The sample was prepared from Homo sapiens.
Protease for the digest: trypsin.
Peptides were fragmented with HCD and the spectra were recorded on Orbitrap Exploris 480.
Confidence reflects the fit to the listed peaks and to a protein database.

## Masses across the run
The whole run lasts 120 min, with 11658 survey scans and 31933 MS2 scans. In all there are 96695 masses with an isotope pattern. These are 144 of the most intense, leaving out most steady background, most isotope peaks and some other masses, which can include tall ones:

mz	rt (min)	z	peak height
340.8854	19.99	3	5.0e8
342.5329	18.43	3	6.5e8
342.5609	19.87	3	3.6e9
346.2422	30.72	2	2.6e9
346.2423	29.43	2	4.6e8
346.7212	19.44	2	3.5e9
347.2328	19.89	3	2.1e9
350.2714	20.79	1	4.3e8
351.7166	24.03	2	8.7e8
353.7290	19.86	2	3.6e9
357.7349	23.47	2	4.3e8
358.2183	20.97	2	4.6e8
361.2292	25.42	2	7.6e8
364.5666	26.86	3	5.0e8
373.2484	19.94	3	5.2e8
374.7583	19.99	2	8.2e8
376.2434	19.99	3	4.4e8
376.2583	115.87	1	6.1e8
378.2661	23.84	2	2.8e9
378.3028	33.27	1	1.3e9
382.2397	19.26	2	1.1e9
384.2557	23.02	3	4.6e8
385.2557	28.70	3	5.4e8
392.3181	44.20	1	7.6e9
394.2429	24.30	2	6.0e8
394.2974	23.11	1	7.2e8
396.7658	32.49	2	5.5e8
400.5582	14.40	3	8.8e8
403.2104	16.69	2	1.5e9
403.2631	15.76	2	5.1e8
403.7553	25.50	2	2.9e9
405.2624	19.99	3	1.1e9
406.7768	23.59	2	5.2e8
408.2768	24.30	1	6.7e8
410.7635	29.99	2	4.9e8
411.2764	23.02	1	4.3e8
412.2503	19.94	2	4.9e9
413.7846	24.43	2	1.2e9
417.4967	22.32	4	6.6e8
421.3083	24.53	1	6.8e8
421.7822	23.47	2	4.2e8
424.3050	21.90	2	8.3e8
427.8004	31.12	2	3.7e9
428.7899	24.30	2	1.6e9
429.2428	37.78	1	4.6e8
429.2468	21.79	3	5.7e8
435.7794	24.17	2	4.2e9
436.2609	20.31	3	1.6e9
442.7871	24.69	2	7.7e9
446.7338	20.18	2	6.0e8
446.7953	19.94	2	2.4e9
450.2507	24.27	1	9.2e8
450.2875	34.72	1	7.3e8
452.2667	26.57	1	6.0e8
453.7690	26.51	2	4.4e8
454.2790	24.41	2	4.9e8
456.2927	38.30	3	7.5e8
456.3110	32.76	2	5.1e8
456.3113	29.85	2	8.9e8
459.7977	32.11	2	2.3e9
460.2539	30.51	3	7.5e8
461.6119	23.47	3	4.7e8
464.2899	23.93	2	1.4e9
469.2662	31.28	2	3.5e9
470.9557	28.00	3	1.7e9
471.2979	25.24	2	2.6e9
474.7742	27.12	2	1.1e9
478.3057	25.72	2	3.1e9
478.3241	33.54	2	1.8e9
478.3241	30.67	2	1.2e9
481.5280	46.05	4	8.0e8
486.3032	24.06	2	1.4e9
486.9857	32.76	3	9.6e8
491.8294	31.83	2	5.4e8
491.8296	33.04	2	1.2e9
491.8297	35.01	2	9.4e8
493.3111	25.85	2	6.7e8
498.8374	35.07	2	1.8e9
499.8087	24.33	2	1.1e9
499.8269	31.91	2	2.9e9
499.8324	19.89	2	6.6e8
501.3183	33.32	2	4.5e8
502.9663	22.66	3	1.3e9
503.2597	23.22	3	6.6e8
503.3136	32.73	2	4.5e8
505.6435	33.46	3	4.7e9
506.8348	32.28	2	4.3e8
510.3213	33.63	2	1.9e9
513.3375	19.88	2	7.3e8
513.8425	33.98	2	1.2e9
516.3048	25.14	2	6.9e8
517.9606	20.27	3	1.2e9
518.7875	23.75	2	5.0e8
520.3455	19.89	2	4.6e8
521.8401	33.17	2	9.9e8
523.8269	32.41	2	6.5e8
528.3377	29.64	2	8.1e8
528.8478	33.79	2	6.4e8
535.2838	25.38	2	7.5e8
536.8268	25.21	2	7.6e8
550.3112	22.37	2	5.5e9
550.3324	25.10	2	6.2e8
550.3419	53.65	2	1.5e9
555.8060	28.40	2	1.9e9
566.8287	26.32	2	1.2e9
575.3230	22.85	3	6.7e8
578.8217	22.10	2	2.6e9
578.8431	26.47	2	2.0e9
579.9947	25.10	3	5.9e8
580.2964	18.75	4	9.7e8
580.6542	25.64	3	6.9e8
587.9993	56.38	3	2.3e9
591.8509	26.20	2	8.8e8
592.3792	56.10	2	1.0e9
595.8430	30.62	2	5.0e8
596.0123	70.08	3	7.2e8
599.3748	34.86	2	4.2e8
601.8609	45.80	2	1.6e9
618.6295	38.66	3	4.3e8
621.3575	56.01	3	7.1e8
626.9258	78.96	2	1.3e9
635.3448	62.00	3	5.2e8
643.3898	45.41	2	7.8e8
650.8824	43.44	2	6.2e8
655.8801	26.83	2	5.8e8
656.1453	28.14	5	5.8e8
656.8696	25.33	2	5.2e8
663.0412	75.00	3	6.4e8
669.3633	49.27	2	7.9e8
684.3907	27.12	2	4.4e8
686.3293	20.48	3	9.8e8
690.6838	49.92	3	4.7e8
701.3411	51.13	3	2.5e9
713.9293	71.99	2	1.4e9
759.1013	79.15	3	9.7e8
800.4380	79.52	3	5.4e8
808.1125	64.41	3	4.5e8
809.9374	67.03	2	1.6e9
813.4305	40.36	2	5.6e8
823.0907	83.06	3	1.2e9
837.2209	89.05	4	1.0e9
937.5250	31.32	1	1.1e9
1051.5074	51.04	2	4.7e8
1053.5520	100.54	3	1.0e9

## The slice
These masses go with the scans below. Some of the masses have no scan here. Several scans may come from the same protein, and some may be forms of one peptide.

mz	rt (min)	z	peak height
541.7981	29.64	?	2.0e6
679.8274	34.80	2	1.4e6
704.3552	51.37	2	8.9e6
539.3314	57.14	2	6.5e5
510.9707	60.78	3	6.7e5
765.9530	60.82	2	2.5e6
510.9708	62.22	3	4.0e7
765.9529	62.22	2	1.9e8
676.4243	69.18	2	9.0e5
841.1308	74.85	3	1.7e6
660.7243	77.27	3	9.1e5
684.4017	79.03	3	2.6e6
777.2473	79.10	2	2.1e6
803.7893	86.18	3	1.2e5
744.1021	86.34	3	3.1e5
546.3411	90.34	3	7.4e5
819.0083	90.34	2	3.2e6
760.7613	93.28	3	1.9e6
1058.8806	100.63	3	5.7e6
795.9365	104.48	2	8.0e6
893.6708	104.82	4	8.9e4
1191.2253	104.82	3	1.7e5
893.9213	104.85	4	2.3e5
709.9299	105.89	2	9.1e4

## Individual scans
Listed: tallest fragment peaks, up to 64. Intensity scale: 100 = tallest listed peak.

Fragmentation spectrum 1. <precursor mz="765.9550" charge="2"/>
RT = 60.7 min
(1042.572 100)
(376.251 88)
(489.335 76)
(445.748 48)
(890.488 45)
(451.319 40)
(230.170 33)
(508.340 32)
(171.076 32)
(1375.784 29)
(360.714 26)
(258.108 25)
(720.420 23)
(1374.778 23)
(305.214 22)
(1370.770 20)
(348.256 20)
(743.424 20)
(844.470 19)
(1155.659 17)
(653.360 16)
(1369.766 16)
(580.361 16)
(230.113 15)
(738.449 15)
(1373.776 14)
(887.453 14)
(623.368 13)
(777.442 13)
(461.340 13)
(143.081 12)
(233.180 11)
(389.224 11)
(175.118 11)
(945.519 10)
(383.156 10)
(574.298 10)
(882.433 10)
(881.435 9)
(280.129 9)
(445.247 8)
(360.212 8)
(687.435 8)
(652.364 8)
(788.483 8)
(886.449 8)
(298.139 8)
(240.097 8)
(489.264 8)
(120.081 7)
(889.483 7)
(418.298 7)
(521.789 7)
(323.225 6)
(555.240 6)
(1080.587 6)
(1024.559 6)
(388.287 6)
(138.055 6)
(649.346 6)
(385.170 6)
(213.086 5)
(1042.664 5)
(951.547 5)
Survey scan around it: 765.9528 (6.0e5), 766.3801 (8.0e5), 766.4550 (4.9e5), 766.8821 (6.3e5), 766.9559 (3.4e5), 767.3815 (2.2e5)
Annotation: tag ion at 305.214 | a1 at 348.256 | b1 at 376.251 | y1 at 451.319 | a2 at 461.340 | b2 at 489.335 | y6^2 at 521.789 | y2 at 580.361 | b4 at 687.435 | y3 at 743.424 | b5 at 788.483 | y4 at 844.470 | y5 at 945.519 | b6 at 951.547 | y6-H2O at 1024.559 | y6 at 1042.572 | b7 at 1080.587 | y7 at 1155.659
Candidate sequences:
* (+304.21)-ALPTTYEK(+304.21) (very high, 99%)
Source protein: Complement component C9 (C9, P02748)

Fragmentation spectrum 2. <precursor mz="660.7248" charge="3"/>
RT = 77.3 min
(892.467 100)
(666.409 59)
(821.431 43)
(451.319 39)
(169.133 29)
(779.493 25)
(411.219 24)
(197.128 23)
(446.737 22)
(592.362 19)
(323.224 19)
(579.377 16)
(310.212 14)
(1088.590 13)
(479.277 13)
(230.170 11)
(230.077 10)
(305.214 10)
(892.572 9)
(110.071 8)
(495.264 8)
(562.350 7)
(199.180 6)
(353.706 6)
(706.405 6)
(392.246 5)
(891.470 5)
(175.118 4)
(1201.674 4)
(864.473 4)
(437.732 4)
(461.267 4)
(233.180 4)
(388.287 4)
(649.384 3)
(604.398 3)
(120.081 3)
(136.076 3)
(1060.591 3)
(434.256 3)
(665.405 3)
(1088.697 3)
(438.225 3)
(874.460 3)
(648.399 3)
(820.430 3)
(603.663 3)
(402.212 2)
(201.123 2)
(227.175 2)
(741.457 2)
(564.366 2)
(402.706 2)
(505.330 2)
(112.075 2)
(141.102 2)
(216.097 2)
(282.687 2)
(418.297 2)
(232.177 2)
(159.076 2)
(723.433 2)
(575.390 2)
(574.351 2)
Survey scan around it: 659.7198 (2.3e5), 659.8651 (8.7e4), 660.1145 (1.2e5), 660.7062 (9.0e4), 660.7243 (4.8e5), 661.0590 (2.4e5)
Annotation: internal PV-CO at 169.133 | internal PV at 197.128 | internal LI-CO at 199.180 | internal SI at 201.123 | internal SQ at 216.097 | internal LI at 227.175 | internal ND at 230.077 | tag ion at 305.214 | internal PVL at 310.212 | b1 at 392.246 | y1 at 451.319 | b2-H2O at 461.267 | b2 at 479.277 | y2-NH3 at 562.350 | a3 at 564.366 | b3-H2O at 574.351 | y2 at 579.377 | b3 at 592.362 | y3-H2O at 648.399 | y3-NH3 at 649.384 | y3 at 666.409 | b4 at 706.405 | y4 at 779.493 | b5 at 821.431 | a6 at 864.473 | b6-H2O at 874.460 | b6 at 892.467 | y5 at 892.572 | a8 at 1060.591 | b8 at 1088.590 | y7 at 1088.697 | b9 at 1201.674
Candidate sequences:
* (+304.21)-SSINDAPVLISQK(+304.21) (very high, 99%)
Source protein: Complement component C9 (C9, P02748)

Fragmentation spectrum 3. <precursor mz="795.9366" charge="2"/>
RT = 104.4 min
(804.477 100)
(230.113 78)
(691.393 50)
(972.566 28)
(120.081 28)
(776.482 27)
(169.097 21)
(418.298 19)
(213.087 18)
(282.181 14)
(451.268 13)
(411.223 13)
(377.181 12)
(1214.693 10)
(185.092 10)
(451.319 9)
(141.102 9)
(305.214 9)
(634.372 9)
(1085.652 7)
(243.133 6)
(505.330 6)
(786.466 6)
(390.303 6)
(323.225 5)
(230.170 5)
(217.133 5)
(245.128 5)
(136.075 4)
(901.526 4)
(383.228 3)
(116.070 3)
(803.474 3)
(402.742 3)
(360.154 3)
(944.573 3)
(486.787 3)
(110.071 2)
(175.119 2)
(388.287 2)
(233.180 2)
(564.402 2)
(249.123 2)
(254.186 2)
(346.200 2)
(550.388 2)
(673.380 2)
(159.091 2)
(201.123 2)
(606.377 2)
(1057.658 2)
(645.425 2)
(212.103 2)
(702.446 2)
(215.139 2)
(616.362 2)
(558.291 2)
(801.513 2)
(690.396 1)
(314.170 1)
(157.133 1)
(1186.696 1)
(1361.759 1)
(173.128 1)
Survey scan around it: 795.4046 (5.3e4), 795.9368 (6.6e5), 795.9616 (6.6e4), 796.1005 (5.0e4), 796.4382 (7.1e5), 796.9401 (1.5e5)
Annotation: imm(F) at 120.081 | internal PA-CO at 141.102 | internal PA at 169.097 | y2-H2O at 212.103 | y2-NH3 at 213.087 | internal LE-CO at 215.139 | internal FP-CO at 217.133 | y2 at 230.113 | internal LE at 243.133 | internal FP at 245.128 | internal LPA at 282.181 | tag ion at 305.214 | internal ALE at 314.170 | y3-NH3 at 360.154 | y3 at 377.181 | a1 at 390.303 | internal PALE at 411.223 | b1 at 418.298 | b2 at 505.330 | internal PALEF at 558.291 | a3 at 606.377 | b3-H2O at 616.362 | b3 at 634.372 | b4-H2O at 673.380 | b4 at 691.393 | a5 at 776.482 | b5-H2O at 786.466 | b5 at 804.477 | b6 at 901.526 | a7 at 944.573 | b7 at 972.566 | a8 at 1057.658 | b8 at 1085.652 | a9 at 1186.696 | b9 at 1214.693 | b10 at 1361.759
Candidate sequences:
* (+304.21)-ISEGLPALEFPN (very high, 99%)
Source protein: Complement component C9 (C9, P02748)

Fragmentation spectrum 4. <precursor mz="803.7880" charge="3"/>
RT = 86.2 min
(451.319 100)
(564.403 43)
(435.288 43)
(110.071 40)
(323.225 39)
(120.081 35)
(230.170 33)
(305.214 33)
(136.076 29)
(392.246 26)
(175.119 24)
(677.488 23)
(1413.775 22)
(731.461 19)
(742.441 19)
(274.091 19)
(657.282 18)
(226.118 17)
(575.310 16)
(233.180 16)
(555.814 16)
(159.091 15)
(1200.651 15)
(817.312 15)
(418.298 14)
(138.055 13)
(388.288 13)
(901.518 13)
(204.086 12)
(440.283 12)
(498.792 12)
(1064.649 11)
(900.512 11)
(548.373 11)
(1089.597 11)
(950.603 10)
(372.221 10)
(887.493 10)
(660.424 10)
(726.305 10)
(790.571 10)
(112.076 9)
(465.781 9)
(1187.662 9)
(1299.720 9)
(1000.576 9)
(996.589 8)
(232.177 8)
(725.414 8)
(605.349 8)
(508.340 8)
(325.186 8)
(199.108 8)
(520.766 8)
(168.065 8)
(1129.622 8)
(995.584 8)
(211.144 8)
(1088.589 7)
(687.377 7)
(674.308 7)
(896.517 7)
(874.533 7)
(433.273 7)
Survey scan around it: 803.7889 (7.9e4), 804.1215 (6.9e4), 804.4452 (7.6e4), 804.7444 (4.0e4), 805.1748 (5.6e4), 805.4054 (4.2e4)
Annotation: imm(H) at 110.071 | y1 at 175.119 | tag ion at 305.214 | b1 at 418.298 | b6^2 at 498.792 | b7^2 at 555.814 | b8^2 at 605.349 | b3 at 660.424 | y6 at 687.377 | b4 at 731.461 | y8 at 887.493 | y9 at 1000.576 | y10 at 1129.622 | y11 at 1200.651 | y12 at 1299.720 | y13 at 1413.775
Candidate sequences:
* (+304.21)-ILEAHQNVAQ(+0.98)LSLAEAQLR (high, 90%)
Source protein: Fermitin family homolog 3 (FERMT3, Q86UX7)

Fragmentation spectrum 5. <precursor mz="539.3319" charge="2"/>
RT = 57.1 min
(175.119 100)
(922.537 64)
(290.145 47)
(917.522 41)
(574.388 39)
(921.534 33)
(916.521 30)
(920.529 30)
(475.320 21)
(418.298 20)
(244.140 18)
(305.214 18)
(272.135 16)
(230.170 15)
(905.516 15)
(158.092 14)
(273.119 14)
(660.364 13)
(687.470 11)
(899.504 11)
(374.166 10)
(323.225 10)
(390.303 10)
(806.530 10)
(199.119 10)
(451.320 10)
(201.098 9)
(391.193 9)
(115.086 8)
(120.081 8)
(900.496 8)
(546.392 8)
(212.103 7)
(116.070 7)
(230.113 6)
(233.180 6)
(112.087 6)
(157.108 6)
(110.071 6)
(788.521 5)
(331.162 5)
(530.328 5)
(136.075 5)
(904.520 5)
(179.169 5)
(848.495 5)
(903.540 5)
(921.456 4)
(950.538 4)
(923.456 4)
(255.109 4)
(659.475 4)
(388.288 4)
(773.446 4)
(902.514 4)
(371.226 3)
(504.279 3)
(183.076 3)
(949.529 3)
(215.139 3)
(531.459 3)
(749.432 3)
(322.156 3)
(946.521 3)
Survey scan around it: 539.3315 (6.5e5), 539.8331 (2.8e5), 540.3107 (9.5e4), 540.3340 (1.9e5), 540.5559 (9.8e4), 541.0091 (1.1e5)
Annotation: imm(R-NH3) at 112.087 | y1-H2O at 157.108 | y1-NH3 at 158.092 | y1 at 175.119 | internal IT at 215.139 | y2-H2O at 272.135 | y2-NH3 at 273.119 | y2 at 290.145 | tag ion at 305.214 | internal GVIT at 371.226 | y3-NH3 at 374.166 | a1 at 390.303 | y3 at 391.193 | b1 at 418.298 | b2 at 475.320 | y4 at 504.279 | p-H2O^2 at 530.328 | a3 at 546.392 | b3 at 574.388 | a4 at 659.475 | y6 at 660.364 | b4 at 687.470 | b5 at 788.521 | b6 at 903.540
Candidate sequences:
* (+304.21)-IGVITN(+0.98)R (very high, 99%)
Source protein: Small ribosomal subunit protein eS4, X isoform (RPS4X, P62701)

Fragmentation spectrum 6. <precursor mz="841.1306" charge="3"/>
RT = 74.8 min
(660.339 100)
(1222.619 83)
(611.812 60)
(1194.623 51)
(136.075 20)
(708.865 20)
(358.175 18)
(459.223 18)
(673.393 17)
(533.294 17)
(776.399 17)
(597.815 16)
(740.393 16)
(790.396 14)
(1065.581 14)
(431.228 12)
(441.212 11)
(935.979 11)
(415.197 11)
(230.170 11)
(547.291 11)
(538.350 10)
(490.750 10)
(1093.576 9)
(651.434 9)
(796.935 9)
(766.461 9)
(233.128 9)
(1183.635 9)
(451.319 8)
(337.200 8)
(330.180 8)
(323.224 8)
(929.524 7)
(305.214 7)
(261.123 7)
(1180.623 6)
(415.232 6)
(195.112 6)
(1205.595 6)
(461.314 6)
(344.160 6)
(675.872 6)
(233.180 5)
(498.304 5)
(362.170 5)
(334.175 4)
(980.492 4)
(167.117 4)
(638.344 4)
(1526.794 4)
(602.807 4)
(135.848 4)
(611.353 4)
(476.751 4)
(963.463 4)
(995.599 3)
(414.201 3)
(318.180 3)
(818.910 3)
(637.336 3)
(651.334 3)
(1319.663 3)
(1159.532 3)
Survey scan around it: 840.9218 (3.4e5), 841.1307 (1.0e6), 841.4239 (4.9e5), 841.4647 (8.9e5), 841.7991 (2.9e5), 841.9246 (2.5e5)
Annotation: imm(Y) at 136.075 | tag ion at 305.214 | y1 at 451.319 | b3^2 at 498.304 | y2 at 538.350 | b5^2 at 611.353 | y3 at 651.434 | b6^2 at 675.872 | b7^2 at 740.393 | y4 at 766.461 | b8^2 at 796.935 | y5 at 929.524 | b10^2 at 935.979 | b3 at 995.599 | y10 at 1526.794
Candidate sequences:
* (+304.21)-EK(+304.21)EPEEELYDLSK(+304.21) (very high, 99%)
Source protein: Fermitin family homolog 3 (FERMT3, Q86UX7)

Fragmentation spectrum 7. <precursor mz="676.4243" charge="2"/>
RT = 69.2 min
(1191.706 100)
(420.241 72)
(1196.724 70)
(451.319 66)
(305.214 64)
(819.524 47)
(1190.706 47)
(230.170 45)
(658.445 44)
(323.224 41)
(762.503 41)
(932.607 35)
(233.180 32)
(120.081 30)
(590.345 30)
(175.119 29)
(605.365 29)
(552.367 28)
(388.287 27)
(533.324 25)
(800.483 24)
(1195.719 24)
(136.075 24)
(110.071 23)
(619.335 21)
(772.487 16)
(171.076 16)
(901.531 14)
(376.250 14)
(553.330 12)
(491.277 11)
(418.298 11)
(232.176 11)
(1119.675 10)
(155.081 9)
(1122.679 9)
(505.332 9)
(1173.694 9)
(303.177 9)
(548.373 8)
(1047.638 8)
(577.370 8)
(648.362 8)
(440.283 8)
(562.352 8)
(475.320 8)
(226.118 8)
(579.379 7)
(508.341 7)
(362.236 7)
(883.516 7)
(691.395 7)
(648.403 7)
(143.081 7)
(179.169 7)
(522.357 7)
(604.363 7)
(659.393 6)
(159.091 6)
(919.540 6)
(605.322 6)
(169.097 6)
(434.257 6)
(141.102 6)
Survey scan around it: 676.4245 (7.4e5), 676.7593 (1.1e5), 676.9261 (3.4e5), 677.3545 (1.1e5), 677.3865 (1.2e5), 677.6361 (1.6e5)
Annotation: tag ion at 305.214 | b1 at 420.241 | y1 at 451.319 | a2 at 505.332 | b2 at 533.324 | y2 at 552.367 | a3 at 562.352 | b3 at 590.345 | y4 at 762.503 | a5 at 772.487 | b5 at 800.483 | y5 at 819.524 | b6-H2O at 883.516 | b6 at 901.531 | y6 at 932.607
Candidate sequences:
* (+304.21)-DLGPLTK(+304.21) (high, 90%)
Source protein: Apolipoprotein C-IV (APOC4, P55056)

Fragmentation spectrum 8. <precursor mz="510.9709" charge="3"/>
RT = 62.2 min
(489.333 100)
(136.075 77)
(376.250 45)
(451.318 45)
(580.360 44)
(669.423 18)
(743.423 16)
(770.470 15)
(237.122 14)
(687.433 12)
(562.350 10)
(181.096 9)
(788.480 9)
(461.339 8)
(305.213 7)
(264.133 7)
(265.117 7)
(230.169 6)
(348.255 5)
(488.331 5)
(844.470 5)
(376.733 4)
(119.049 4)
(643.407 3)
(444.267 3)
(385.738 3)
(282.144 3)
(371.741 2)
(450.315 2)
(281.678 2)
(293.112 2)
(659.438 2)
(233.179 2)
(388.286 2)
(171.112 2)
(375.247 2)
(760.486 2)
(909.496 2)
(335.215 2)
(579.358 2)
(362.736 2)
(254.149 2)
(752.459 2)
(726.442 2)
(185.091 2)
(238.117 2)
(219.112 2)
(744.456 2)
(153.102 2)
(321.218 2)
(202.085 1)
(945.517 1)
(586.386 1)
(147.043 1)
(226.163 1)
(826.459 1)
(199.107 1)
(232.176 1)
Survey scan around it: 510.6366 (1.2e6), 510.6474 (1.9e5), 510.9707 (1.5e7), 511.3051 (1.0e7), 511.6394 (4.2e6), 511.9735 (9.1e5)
The same neutral mass as scan 1, at another charge. The peaks in common include that scan's b2, b4, b5, y1, y2, y3, y4 and y5.
Annotation: imm(Y) at 136.075 | internal PT-CO at 171.112 | internal PT-H2O at 181.096 | internal PT at 199.107 | y1^2 at 226.163 | internal TY-CO at 237.122 | internal TY at 265.117 | y2-H2O^2 at 281.678 | internal YE at 293.112 | tag ion at 305.213 | a1 at 348.255 | b1 at 376.250 | y1 at 451.318 | a2 at 461.339 | b2 at 489.333 | y2-H2O at 562.350 | y2 at 580.360 | b3 at 586.386 | a4 at 659.438 | b4-H2O at 669.423 | b4 at 687.433 | y3 at 743.423 | a5 at 760.486 | b5-H2O at 770.470 | b5 at 788.480 | y4-H2O at 826.459 | y4 at 844.470 | y5 at 945.517
Candidate sequences:
* (+304.21)-ALPTTYEK(+304.21) (very high, 99%)
Source protein: Complement component C9 (C9, P02748)

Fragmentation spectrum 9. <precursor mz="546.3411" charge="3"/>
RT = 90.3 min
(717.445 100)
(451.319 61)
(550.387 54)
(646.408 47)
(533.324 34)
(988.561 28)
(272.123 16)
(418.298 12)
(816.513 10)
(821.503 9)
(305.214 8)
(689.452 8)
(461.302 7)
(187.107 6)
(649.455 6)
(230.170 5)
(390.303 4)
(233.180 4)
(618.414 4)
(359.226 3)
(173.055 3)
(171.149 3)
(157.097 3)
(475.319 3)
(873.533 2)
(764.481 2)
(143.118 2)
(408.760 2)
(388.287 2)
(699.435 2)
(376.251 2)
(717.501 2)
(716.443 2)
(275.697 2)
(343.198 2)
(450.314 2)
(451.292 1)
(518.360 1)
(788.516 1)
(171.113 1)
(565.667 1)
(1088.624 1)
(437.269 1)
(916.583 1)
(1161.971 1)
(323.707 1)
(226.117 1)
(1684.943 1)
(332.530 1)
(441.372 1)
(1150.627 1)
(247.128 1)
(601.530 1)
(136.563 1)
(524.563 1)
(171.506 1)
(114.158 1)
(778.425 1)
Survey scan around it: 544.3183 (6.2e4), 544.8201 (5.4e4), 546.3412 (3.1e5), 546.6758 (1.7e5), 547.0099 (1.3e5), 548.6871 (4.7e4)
Annotation: internal AV-CO at 143.118 | internal VG at 157.097 | internal AV at 171.113 | internal GD at 173.055 | internal VGD at 272.123 | y2^2 at 275.697 | tag ion at 305.214 | a1 at 390.303 | b1 at 418.298 | y1 at 451.319 | b2 at 533.324 | y2 at 550.387 | a3 at 618.414 | b3 at 646.408 | y3 at 649.455 | a4 at 689.452 | b4-H2O at 699.435 | b4 at 717.445 | y4 at 764.481 | a5 at 788.516 | b5 at 816.513 | y5 at 821.503 | b6 at 873.533 | b7 at 988.561
Candidate sequences:
* (+304.21)-IDLAVGDVVK(+304.21) (very high, 99%)
Source protein: Fermitin family homolog 3 (FERMT3, Q86UX7)

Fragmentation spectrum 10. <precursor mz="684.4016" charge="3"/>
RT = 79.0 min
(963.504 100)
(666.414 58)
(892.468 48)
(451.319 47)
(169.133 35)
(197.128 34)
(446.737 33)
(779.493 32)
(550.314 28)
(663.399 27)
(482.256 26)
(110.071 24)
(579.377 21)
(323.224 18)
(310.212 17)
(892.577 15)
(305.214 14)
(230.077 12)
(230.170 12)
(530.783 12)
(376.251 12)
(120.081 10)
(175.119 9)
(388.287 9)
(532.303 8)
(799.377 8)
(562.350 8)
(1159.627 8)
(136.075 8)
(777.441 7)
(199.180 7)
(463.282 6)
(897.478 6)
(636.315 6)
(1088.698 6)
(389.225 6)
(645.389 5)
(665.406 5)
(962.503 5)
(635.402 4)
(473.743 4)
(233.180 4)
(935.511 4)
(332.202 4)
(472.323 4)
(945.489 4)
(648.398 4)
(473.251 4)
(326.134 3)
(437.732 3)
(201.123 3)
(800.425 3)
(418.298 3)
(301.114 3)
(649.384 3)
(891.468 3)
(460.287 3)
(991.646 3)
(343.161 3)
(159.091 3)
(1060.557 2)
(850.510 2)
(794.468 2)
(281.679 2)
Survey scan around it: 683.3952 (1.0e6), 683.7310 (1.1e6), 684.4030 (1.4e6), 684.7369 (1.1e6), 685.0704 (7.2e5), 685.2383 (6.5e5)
Relative to scan 2, the neutral mass is about 71.03 Da heavier. The peaks in common include scan 2's y1, y2, y3, y4, y5 and y7. Moved by the same mass: scan 2's b1 to 463.282 (b2 here), b2 to 550.314 (b3 here), b3 to 663.399 (b4 here), b4 to 777.441 (b5 here), b5 to 892.468 (b6 here).
Annotation: internal PV-CO at 169.133 | internal PV at 197.128 | internal SI at 201.123 | internal ND at 230.077 | y2-NH3^2 at 281.679 | internal NDA at 301.114 | tag ion at 305.214 | internal PVL at 310.212 | internal IND at 343.161 | b1 at 376.251 | y1 at 451.319 | b2 at 463.282 | b3-H2O at 532.303 | b3 at 550.314 | y2-NH3 at 562.350 | y2 at 579.377 | a4 at 635.402 | b4-H2O at 645.389 | y3-H2O at 648.398 | y3-NH3 at 649.384 | b4 at 663.399 | y3 at 666.414 | b5 at 777.441 | y4 at 779.493 | b6 at 892.468 | y5 at 892.577 | a7 at 935.511 | b7-H2O at 945.489 | b7 at 963.504 | y6 at 991.646 | b8 at 1060.557 | y7 at 1088.698 | b9 at 1159.627
Candidate sequences:
* (+304.21)-ASSINDAPVLISQK(+304.21) (very high, 99%)
Source protein: Complement component C9 (C9, P02748)

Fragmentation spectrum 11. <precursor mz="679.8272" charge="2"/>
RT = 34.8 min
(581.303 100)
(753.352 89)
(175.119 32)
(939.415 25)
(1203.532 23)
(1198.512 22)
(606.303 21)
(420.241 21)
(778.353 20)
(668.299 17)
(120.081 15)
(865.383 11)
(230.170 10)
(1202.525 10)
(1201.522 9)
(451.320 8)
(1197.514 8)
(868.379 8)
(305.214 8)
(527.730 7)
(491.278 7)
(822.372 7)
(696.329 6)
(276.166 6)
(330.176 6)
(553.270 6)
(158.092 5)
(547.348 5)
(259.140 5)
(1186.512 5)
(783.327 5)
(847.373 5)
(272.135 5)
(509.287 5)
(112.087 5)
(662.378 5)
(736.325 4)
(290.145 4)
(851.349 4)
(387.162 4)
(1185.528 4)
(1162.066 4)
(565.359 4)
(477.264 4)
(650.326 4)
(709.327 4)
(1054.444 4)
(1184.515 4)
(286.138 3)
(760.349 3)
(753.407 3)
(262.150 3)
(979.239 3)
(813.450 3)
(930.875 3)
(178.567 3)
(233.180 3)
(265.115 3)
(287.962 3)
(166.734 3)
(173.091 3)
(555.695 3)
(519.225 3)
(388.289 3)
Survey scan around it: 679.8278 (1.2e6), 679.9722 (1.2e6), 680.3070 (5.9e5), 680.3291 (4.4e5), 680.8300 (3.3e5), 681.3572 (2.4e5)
Annotation: imm(R-NH3) at 112.087 | imm(F) at 120.081 | y1-NH3 at 158.092 | internal AT at 173.091 | y1 at 175.119 | y2-NH3 at 259.140 | y2 at 276.166 | tag ion at 305.214 | y3-NH3 at 330.176 | b1 at 420.241 | b2 at 491.278 | y5 at 581.303 | b3 at 606.303 | y6 at 696.329 | y7-NH3 at 736.325 | y7 at 753.352 | b5-H2O at 760.349 | b5 at 778.353 | b6-H2O at 847.373 | y8-NH3 at 851.349 | b6 at 865.383 | y8 at 868.379 | y9 at 939.415
Candidate sequences:
* (+304.21)-DAN(+0.98)GN(+0.98)SFATR (very high, 99%)
Source protein: Small ribosomal subunit protein eS4, X isoform (RPS4X, P62701) (or a close relative)

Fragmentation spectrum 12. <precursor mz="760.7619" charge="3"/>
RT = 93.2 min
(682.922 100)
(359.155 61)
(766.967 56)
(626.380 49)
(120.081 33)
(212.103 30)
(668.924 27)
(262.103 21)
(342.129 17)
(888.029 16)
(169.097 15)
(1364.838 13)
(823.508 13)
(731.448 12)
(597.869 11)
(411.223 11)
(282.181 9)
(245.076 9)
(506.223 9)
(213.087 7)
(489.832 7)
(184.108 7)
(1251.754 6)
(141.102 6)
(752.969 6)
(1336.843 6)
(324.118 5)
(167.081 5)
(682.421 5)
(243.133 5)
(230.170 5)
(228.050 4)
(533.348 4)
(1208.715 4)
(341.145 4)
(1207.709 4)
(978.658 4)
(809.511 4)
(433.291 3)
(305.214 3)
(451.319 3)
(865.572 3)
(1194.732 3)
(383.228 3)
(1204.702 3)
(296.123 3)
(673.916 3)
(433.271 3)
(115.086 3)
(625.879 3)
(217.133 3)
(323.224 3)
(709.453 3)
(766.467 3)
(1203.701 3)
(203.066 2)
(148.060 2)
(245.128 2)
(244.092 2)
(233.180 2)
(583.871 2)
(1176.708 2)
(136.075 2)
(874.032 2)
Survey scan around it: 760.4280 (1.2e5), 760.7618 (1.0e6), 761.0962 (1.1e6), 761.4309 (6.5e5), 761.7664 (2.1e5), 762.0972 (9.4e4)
Annotation: imm(F) at 120.081 | internal PA-CO at 141.102 | y1 at 148.060 | internal PA at 169.097 | internal PN-CO at 184.108 | internal PN at 212.103 | internal FP-CO at 217.133 | internal LE at 243.133 | y2-H2O at 244.092 | y2-NH3 at 245.076 | internal FP at 245.128 | y2 at 262.103 | internal LPA at 282.181 | tag ion at 305.214 | y3-H2O at 341.145 | y3-NH3 at 342.129 | y3 at 359.155 | internal PALE at 411.223 | b1 at 433.271 | b2^2 at 433.291 | b3^2 at 489.832 | y4 at 506.223 | b4^2 at 533.348 | b5^2 at 597.869 | b6^2 at 626.380 | b7-H2O^2 at 673.916 | b7^2 at 682.922 | b8^2 at 731.448 | b9^2 at 766.967 | b10^2 at 823.508 | b2 at 865.572 | b11^2 at 888.029 | b3 at 978.658 | b5 at 1194.732 | b6 at 1251.754 | a7 at 1336.843 | b7 at 1364.838
Candidate sequences:
* (+304.21)-QK(+304.21)ISEGLPALEFPNE (very high, 99%)
Source protein: Complement component C9 (C9, P02748)

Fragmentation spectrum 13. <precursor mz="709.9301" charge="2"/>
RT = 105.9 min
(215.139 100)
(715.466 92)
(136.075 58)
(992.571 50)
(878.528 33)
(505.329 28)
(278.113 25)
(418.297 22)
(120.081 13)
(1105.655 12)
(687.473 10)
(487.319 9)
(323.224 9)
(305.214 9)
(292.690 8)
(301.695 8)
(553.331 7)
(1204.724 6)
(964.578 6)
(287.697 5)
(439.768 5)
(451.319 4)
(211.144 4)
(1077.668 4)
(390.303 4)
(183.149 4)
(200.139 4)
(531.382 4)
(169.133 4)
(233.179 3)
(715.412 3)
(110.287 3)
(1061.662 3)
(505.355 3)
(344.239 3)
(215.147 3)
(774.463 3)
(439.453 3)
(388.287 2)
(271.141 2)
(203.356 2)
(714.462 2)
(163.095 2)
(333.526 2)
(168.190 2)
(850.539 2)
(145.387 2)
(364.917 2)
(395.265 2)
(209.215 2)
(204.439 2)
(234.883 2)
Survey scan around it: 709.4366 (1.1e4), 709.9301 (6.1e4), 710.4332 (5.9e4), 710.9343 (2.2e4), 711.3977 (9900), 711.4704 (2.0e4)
Annotation: imm(Y) at 136.075 | internal PI-CO at 183.149 | internal PI at 211.144 | y2 at 215.139 | internal YN at 278.113 | tag ion at 305.214 | a1 at 390.303 | b1 at 418.297 | b2-H2O at 487.319 | b2 at 505.329 | a4 at 687.473 | b4 at 715.466 | a5 at 850.539 | b5 at 878.528 | a6 at 964.578 | b6 at 992.571 | b7 at 1105.655 | b8 at 1204.724
Candidate sequences:
* (+304.21)-LSPIYNLVPV (very high, 99%)
Source protein: Complement component C9 (C9, P02748)

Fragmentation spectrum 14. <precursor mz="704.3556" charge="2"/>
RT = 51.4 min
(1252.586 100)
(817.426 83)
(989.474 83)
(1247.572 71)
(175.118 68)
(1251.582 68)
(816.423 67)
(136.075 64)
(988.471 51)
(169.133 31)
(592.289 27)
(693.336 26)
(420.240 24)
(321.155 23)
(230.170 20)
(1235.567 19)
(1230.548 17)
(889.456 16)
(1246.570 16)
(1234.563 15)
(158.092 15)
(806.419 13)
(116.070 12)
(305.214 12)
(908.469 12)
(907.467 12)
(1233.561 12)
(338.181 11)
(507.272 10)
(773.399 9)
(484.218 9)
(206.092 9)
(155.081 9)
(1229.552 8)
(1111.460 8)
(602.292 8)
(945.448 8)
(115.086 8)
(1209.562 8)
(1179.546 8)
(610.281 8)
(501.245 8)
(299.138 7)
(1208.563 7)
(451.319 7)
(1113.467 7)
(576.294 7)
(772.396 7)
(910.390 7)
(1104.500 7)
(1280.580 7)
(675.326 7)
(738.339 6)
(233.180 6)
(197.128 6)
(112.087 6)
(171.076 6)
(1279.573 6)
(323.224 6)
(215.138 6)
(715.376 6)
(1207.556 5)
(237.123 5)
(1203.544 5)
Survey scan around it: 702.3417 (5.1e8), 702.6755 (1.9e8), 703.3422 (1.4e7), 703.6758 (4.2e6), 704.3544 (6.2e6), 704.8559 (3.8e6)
Annotation: imm(R-NH3) at 112.087 | imm(Y) at 136.075 | y1-NH3 at 158.092 | y1 at 175.118 | tag ion at 305.214 | y2-NH3 at 321.155 | y2 at 338.181 | b1 at 420.240 | y3-NH3 at 484.218 | y3 at 501.245 | b3 at 592.289 | y4 at 602.292 | b4-H2O at 675.326 | b4 at 693.336 | y5 at 715.376 | b5 at 806.419 | y6 at 816.423 | b6-H2O at 889.456 | b6 at 907.467 | b6 iso1 at 908.469 | y8 at 988.471
Candidate sequences:
* (+304.21)-DGN(+0.98)TLTYYR (very high, 99%)
Source protein: Complement component C9 (C9, P02748)

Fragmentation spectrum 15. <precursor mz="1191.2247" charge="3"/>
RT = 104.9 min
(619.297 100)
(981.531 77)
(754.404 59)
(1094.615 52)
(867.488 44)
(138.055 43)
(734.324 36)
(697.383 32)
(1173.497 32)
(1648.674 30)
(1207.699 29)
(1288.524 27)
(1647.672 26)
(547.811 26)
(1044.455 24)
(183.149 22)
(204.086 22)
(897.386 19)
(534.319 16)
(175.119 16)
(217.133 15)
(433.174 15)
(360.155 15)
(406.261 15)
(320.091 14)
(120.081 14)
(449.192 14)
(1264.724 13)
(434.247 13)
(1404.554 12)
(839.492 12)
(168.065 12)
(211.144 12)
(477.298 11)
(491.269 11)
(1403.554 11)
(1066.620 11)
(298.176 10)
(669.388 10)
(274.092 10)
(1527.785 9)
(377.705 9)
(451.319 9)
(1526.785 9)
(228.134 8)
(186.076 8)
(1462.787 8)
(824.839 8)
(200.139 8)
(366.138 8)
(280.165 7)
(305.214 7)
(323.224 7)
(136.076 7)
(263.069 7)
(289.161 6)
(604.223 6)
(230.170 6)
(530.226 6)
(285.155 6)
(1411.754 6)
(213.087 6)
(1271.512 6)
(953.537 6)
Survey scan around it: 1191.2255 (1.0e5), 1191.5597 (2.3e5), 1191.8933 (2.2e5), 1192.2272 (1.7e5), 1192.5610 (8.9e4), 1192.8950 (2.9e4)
Annotation: imm(F) at 120.081 | imm(Y) at 136.076 | y1 at 175.119 | internal PL-CO at 183.149 | internal IN-CO at 200.139 | internal PL at 211.144 | internal DP at 213.087 | internal IN at 228.134 | internal M(+15.99)D at 263.069 | internal PLS-H2O at 280.165 | internal GIN at 285.155 | y2 at 289.161 | internal PLS at 298.176 | tag ion at 305.214 | internal GM(+15.99)D at 320.091 | internal PFD at 360.155 | b1 at 406.261 | internal LGM(+15.99)D at 433.174 | y3 at 449.192 | b2 at 477.298 | b3 at 534.319 | internal PFDN(+0.98)E at 604.223 | y5 at 619.297 | a4 at 669.388 | b4 at 697.383 | y6 at 734.324 | b5 at 754.404 | a6 at 839.492 | b6 at 867.488 | y7 at 897.386 | a7 at 953.537 | b7 at 981.531 | y8 at 1044.455 | a8 at 1066.620 | b8 at 1094.615 | y9 at 1173.497 | b9 at 1207.699 | b10 at 1264.724 | y10 at 1288.524 | y11 at 1403.554 | y11 iso1 at 1404.554 | b11 at 1411.754 | b12-CH4SO at 1462.787 | b12 at 1526.785 | b12 iso1 at 1527.785 | y13 at 1647.672 | y13 iso1 at 1648.674
Candidate sequences:
* (+304.21)-TAGYGINILGM(+15.99)DPLSTPFDN(+0.98)EFYN(+0.98)GLC(+57.02)NR (very high, 98%)
Source protein: Complement component C9 (C9, P02748)

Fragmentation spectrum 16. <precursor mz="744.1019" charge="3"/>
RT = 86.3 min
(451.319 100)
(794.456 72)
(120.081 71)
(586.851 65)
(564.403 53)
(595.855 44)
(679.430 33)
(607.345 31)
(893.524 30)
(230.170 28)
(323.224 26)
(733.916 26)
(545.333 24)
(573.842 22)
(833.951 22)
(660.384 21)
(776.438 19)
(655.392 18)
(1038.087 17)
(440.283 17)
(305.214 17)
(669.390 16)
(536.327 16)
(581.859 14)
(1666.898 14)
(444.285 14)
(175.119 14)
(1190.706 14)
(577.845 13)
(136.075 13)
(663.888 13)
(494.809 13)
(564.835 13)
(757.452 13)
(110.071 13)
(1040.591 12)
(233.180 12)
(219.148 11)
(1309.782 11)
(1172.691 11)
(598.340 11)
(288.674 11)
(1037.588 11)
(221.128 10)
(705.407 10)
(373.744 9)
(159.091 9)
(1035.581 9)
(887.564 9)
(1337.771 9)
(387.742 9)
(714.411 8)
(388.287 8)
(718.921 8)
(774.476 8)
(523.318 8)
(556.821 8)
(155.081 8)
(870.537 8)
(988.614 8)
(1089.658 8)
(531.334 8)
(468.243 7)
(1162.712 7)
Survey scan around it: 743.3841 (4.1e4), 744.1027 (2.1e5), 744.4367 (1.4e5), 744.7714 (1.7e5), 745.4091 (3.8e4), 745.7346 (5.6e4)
Annotation: imm(F) at 120.081 | b2^2 at 288.674 | tag ion at 305.214 | b4^2 at 387.742 | b5^2 at 444.285 | y1 at 451.319 | b6^2 at 494.809 | b7-H2O^2 at 536.327 | b7^2 at 545.333 | y2 at 564.403 | b8-H2O^2 at 586.851 | b8^2 at 595.855 | b9-H2O^2 at 660.384 | b9^2 at 669.390 | y3 at 679.430 | b10^2 at 718.921 | b4-NH3 at 757.452 | b4 at 774.476 | b11^2 at 776.438 | y4 at 794.456 | b12^2 at 833.951 | b5-NH3 at 870.537 | b5 at 887.564 | y5 at 893.524 | b6 at 988.614 | y6 at 1040.591 | b7 at 1089.658 | a8 at 1162.712 | b8-H2O at 1172.691 | b8 at 1190.706 | a9 at 1309.782 | b9 at 1337.771 | b12 at 1666.898
Candidate sequences:
* (+304.21)-RDVVLTTTFVDDIK(+304.21) (very high, 99%)
Source protein: Complement component C9 (C9, P02748)

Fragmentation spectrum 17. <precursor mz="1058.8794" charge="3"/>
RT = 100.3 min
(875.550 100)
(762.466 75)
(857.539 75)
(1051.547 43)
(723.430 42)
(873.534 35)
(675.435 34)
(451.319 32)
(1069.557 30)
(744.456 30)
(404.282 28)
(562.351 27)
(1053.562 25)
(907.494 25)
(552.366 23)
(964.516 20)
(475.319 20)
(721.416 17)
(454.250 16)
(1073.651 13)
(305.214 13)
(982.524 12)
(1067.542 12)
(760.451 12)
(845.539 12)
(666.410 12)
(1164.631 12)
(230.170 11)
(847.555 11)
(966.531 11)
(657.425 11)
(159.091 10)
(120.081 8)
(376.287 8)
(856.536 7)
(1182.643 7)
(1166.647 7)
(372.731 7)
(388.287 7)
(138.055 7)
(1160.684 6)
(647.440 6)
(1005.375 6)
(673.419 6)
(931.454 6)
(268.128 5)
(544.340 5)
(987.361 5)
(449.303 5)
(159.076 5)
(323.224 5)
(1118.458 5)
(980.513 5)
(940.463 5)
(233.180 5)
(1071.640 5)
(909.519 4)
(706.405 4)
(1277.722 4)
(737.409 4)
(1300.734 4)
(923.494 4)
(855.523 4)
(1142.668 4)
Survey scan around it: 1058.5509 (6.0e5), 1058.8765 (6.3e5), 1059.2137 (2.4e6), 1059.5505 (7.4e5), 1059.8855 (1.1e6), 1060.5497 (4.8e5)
Annotation: none
Candidate sequences: unidentified

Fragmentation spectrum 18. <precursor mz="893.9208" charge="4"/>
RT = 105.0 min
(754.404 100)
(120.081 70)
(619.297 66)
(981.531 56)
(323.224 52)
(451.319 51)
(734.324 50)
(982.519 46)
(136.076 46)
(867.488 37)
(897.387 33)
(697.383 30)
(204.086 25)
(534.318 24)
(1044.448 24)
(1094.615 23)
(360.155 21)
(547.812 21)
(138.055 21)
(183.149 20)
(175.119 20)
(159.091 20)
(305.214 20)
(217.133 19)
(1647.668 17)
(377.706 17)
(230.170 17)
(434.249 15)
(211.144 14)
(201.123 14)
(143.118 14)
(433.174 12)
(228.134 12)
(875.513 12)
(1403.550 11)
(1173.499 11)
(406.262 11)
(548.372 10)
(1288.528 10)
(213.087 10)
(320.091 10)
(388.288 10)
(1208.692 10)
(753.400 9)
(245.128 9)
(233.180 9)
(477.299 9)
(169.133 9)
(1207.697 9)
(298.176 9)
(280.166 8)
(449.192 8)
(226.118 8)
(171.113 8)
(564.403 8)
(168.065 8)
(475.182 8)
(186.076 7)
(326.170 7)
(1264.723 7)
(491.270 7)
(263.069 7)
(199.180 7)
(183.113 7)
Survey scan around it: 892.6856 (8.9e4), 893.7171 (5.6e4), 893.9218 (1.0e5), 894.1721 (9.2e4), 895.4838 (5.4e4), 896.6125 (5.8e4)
Annotation: imm(F) at 120.081 | imm(Y) at 136.076 | internal GI-CO at 143.118 | internal GI at 171.113 | y1 at 175.119 | internal LS-H2O at 183.113 | internal PL-CO at 183.149 | internal LS at 201.123 | internal PL at 211.144 | internal DP at 213.087 | internal PF-CO at 217.133 | internal IN at 228.134 | internal PF at 245.128 | internal M(+15.99)D at 263.069 | internal PLS-H2O at 280.166 | internal PLS at 298.176 | tag ion at 305.214 | internal GM(+15.99)D at 320.091 | internal DPL at 326.170 | internal PFD at 360.155 | b1 at 406.262 | internal LGM(+15.99)D at 433.174 | y3 at 449.192 | b2 at 477.299 | b3 at 534.318 | y5 at 619.297 | b4 at 697.383 | y6 at 734.324 | b5 at 754.404 | b6 at 867.488 | y7 at 897.387 | b7 at 981.531 | y8 at 1044.448 | b8 at 1094.615 | y9 at 1173.499 | b9 at 1207.697 | b9 iso1 at 1208.692 | b10 at 1264.723
Candidate sequences:
* (+304.21)-TAGYGINILGM(+15.99)DPLSTPFDNEFYN(+0.98)GLC(+57.02)NR selected as M+2 (high, 90%)
Source protein: Complement component C9 (C9, P02748)

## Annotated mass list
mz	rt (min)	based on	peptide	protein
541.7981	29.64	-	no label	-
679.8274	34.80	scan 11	(+304.21)-DAN(+0.98)GN(+0.98)SFATR	RPS4X (or a close relative)
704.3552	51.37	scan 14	(+304.21)-DGN(+0.98)TLTYYR	C9
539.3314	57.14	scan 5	(+304.21)-IGVITN(+0.98)R	RPS4X
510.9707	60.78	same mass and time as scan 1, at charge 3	(+304.21)-ALPTTYEK(+304.21)	C9
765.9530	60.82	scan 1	(+304.21)-ALPTTYEK(+304.21)	C9
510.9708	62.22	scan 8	(+304.21)-ALPTTYEK(+304.21)	C9
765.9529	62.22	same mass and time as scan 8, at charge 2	(+304.21)-ALPTTYEK(+304.21)	C9
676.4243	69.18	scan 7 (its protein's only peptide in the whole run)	(+304.21)-DLGPLTK(+304.21)	APOC4 (rests on one peptide)
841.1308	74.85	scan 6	(+304.21)-EK(+304.21)EPEEELYDLSK(+304.21)	FERMT3
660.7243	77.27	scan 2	(+304.21)-SSINDAPVLISQK(+304.21)	C9
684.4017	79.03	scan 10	(+304.21)-ASSINDAPVLISQK(+304.21)	C9
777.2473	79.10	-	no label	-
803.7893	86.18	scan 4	(+304.21)-ILEAHQNVAQ(+0.98)LSLAEAQLR	FERMT3
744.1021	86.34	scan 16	(+304.21)-RDVVLTTTFVDDIK(+304.21)	C9
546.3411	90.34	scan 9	(+304.21)-IDLAVGDVVK(+304.21)	FERMT3
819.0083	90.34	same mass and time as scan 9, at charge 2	(+304.21)-IDLAVGDVVK(+304.21)	FERMT3
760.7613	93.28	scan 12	(+304.21)-QK(+304.21)ISEGLPALEFPNE	C9
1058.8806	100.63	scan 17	no label	-
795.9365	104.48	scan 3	(+304.21)-ISEGLPALEFPN	C9
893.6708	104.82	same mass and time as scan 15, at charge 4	(+304.21)-TAGYGINILGM(+15.99)DPLSTPFDN(+0.98)EFYN(+0.98)GLC(+57.02)NR	C9
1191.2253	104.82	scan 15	(+304.21)-TAGYGINILGM(+15.99)DPLSTPFDN(+0.98)EFYN(+0.98)GLC(+57.02)NR	C9
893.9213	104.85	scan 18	(+304.21)-TAGYGINILGM(+15.99)DPLSTPFDNEFYN(+0.98)GLC(+57.02)NR selected as M+2	C9
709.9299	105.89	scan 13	(+304.21)-LSPIYNLVPV	C9

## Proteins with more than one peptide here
- Scans 1, 2, 3, 8, 10, 12, 13, 14, 15, 16 and 18: 9 peptides of Complement component C9 (C9, P02748). These scans cover residues 155-183, 186-194, 311-332, 459-482 and 544-558 of its 559 residues.
- Scans 4, 6 and 9: 3 peptides of Fermitin family homolog 3 (FERMT3, Q86UX7). These scans cover residues 154-166, 524-542 and 581-590 of its 667 residues.
- Scans 5 and 11: 2 peptides of Small ribosomal subunit protein eS4, X isoform (RPS4X, P62701). These scans cover residues 192-198 and 212-221 of its 263 residues. 1 of the peptides could also come from a close relative.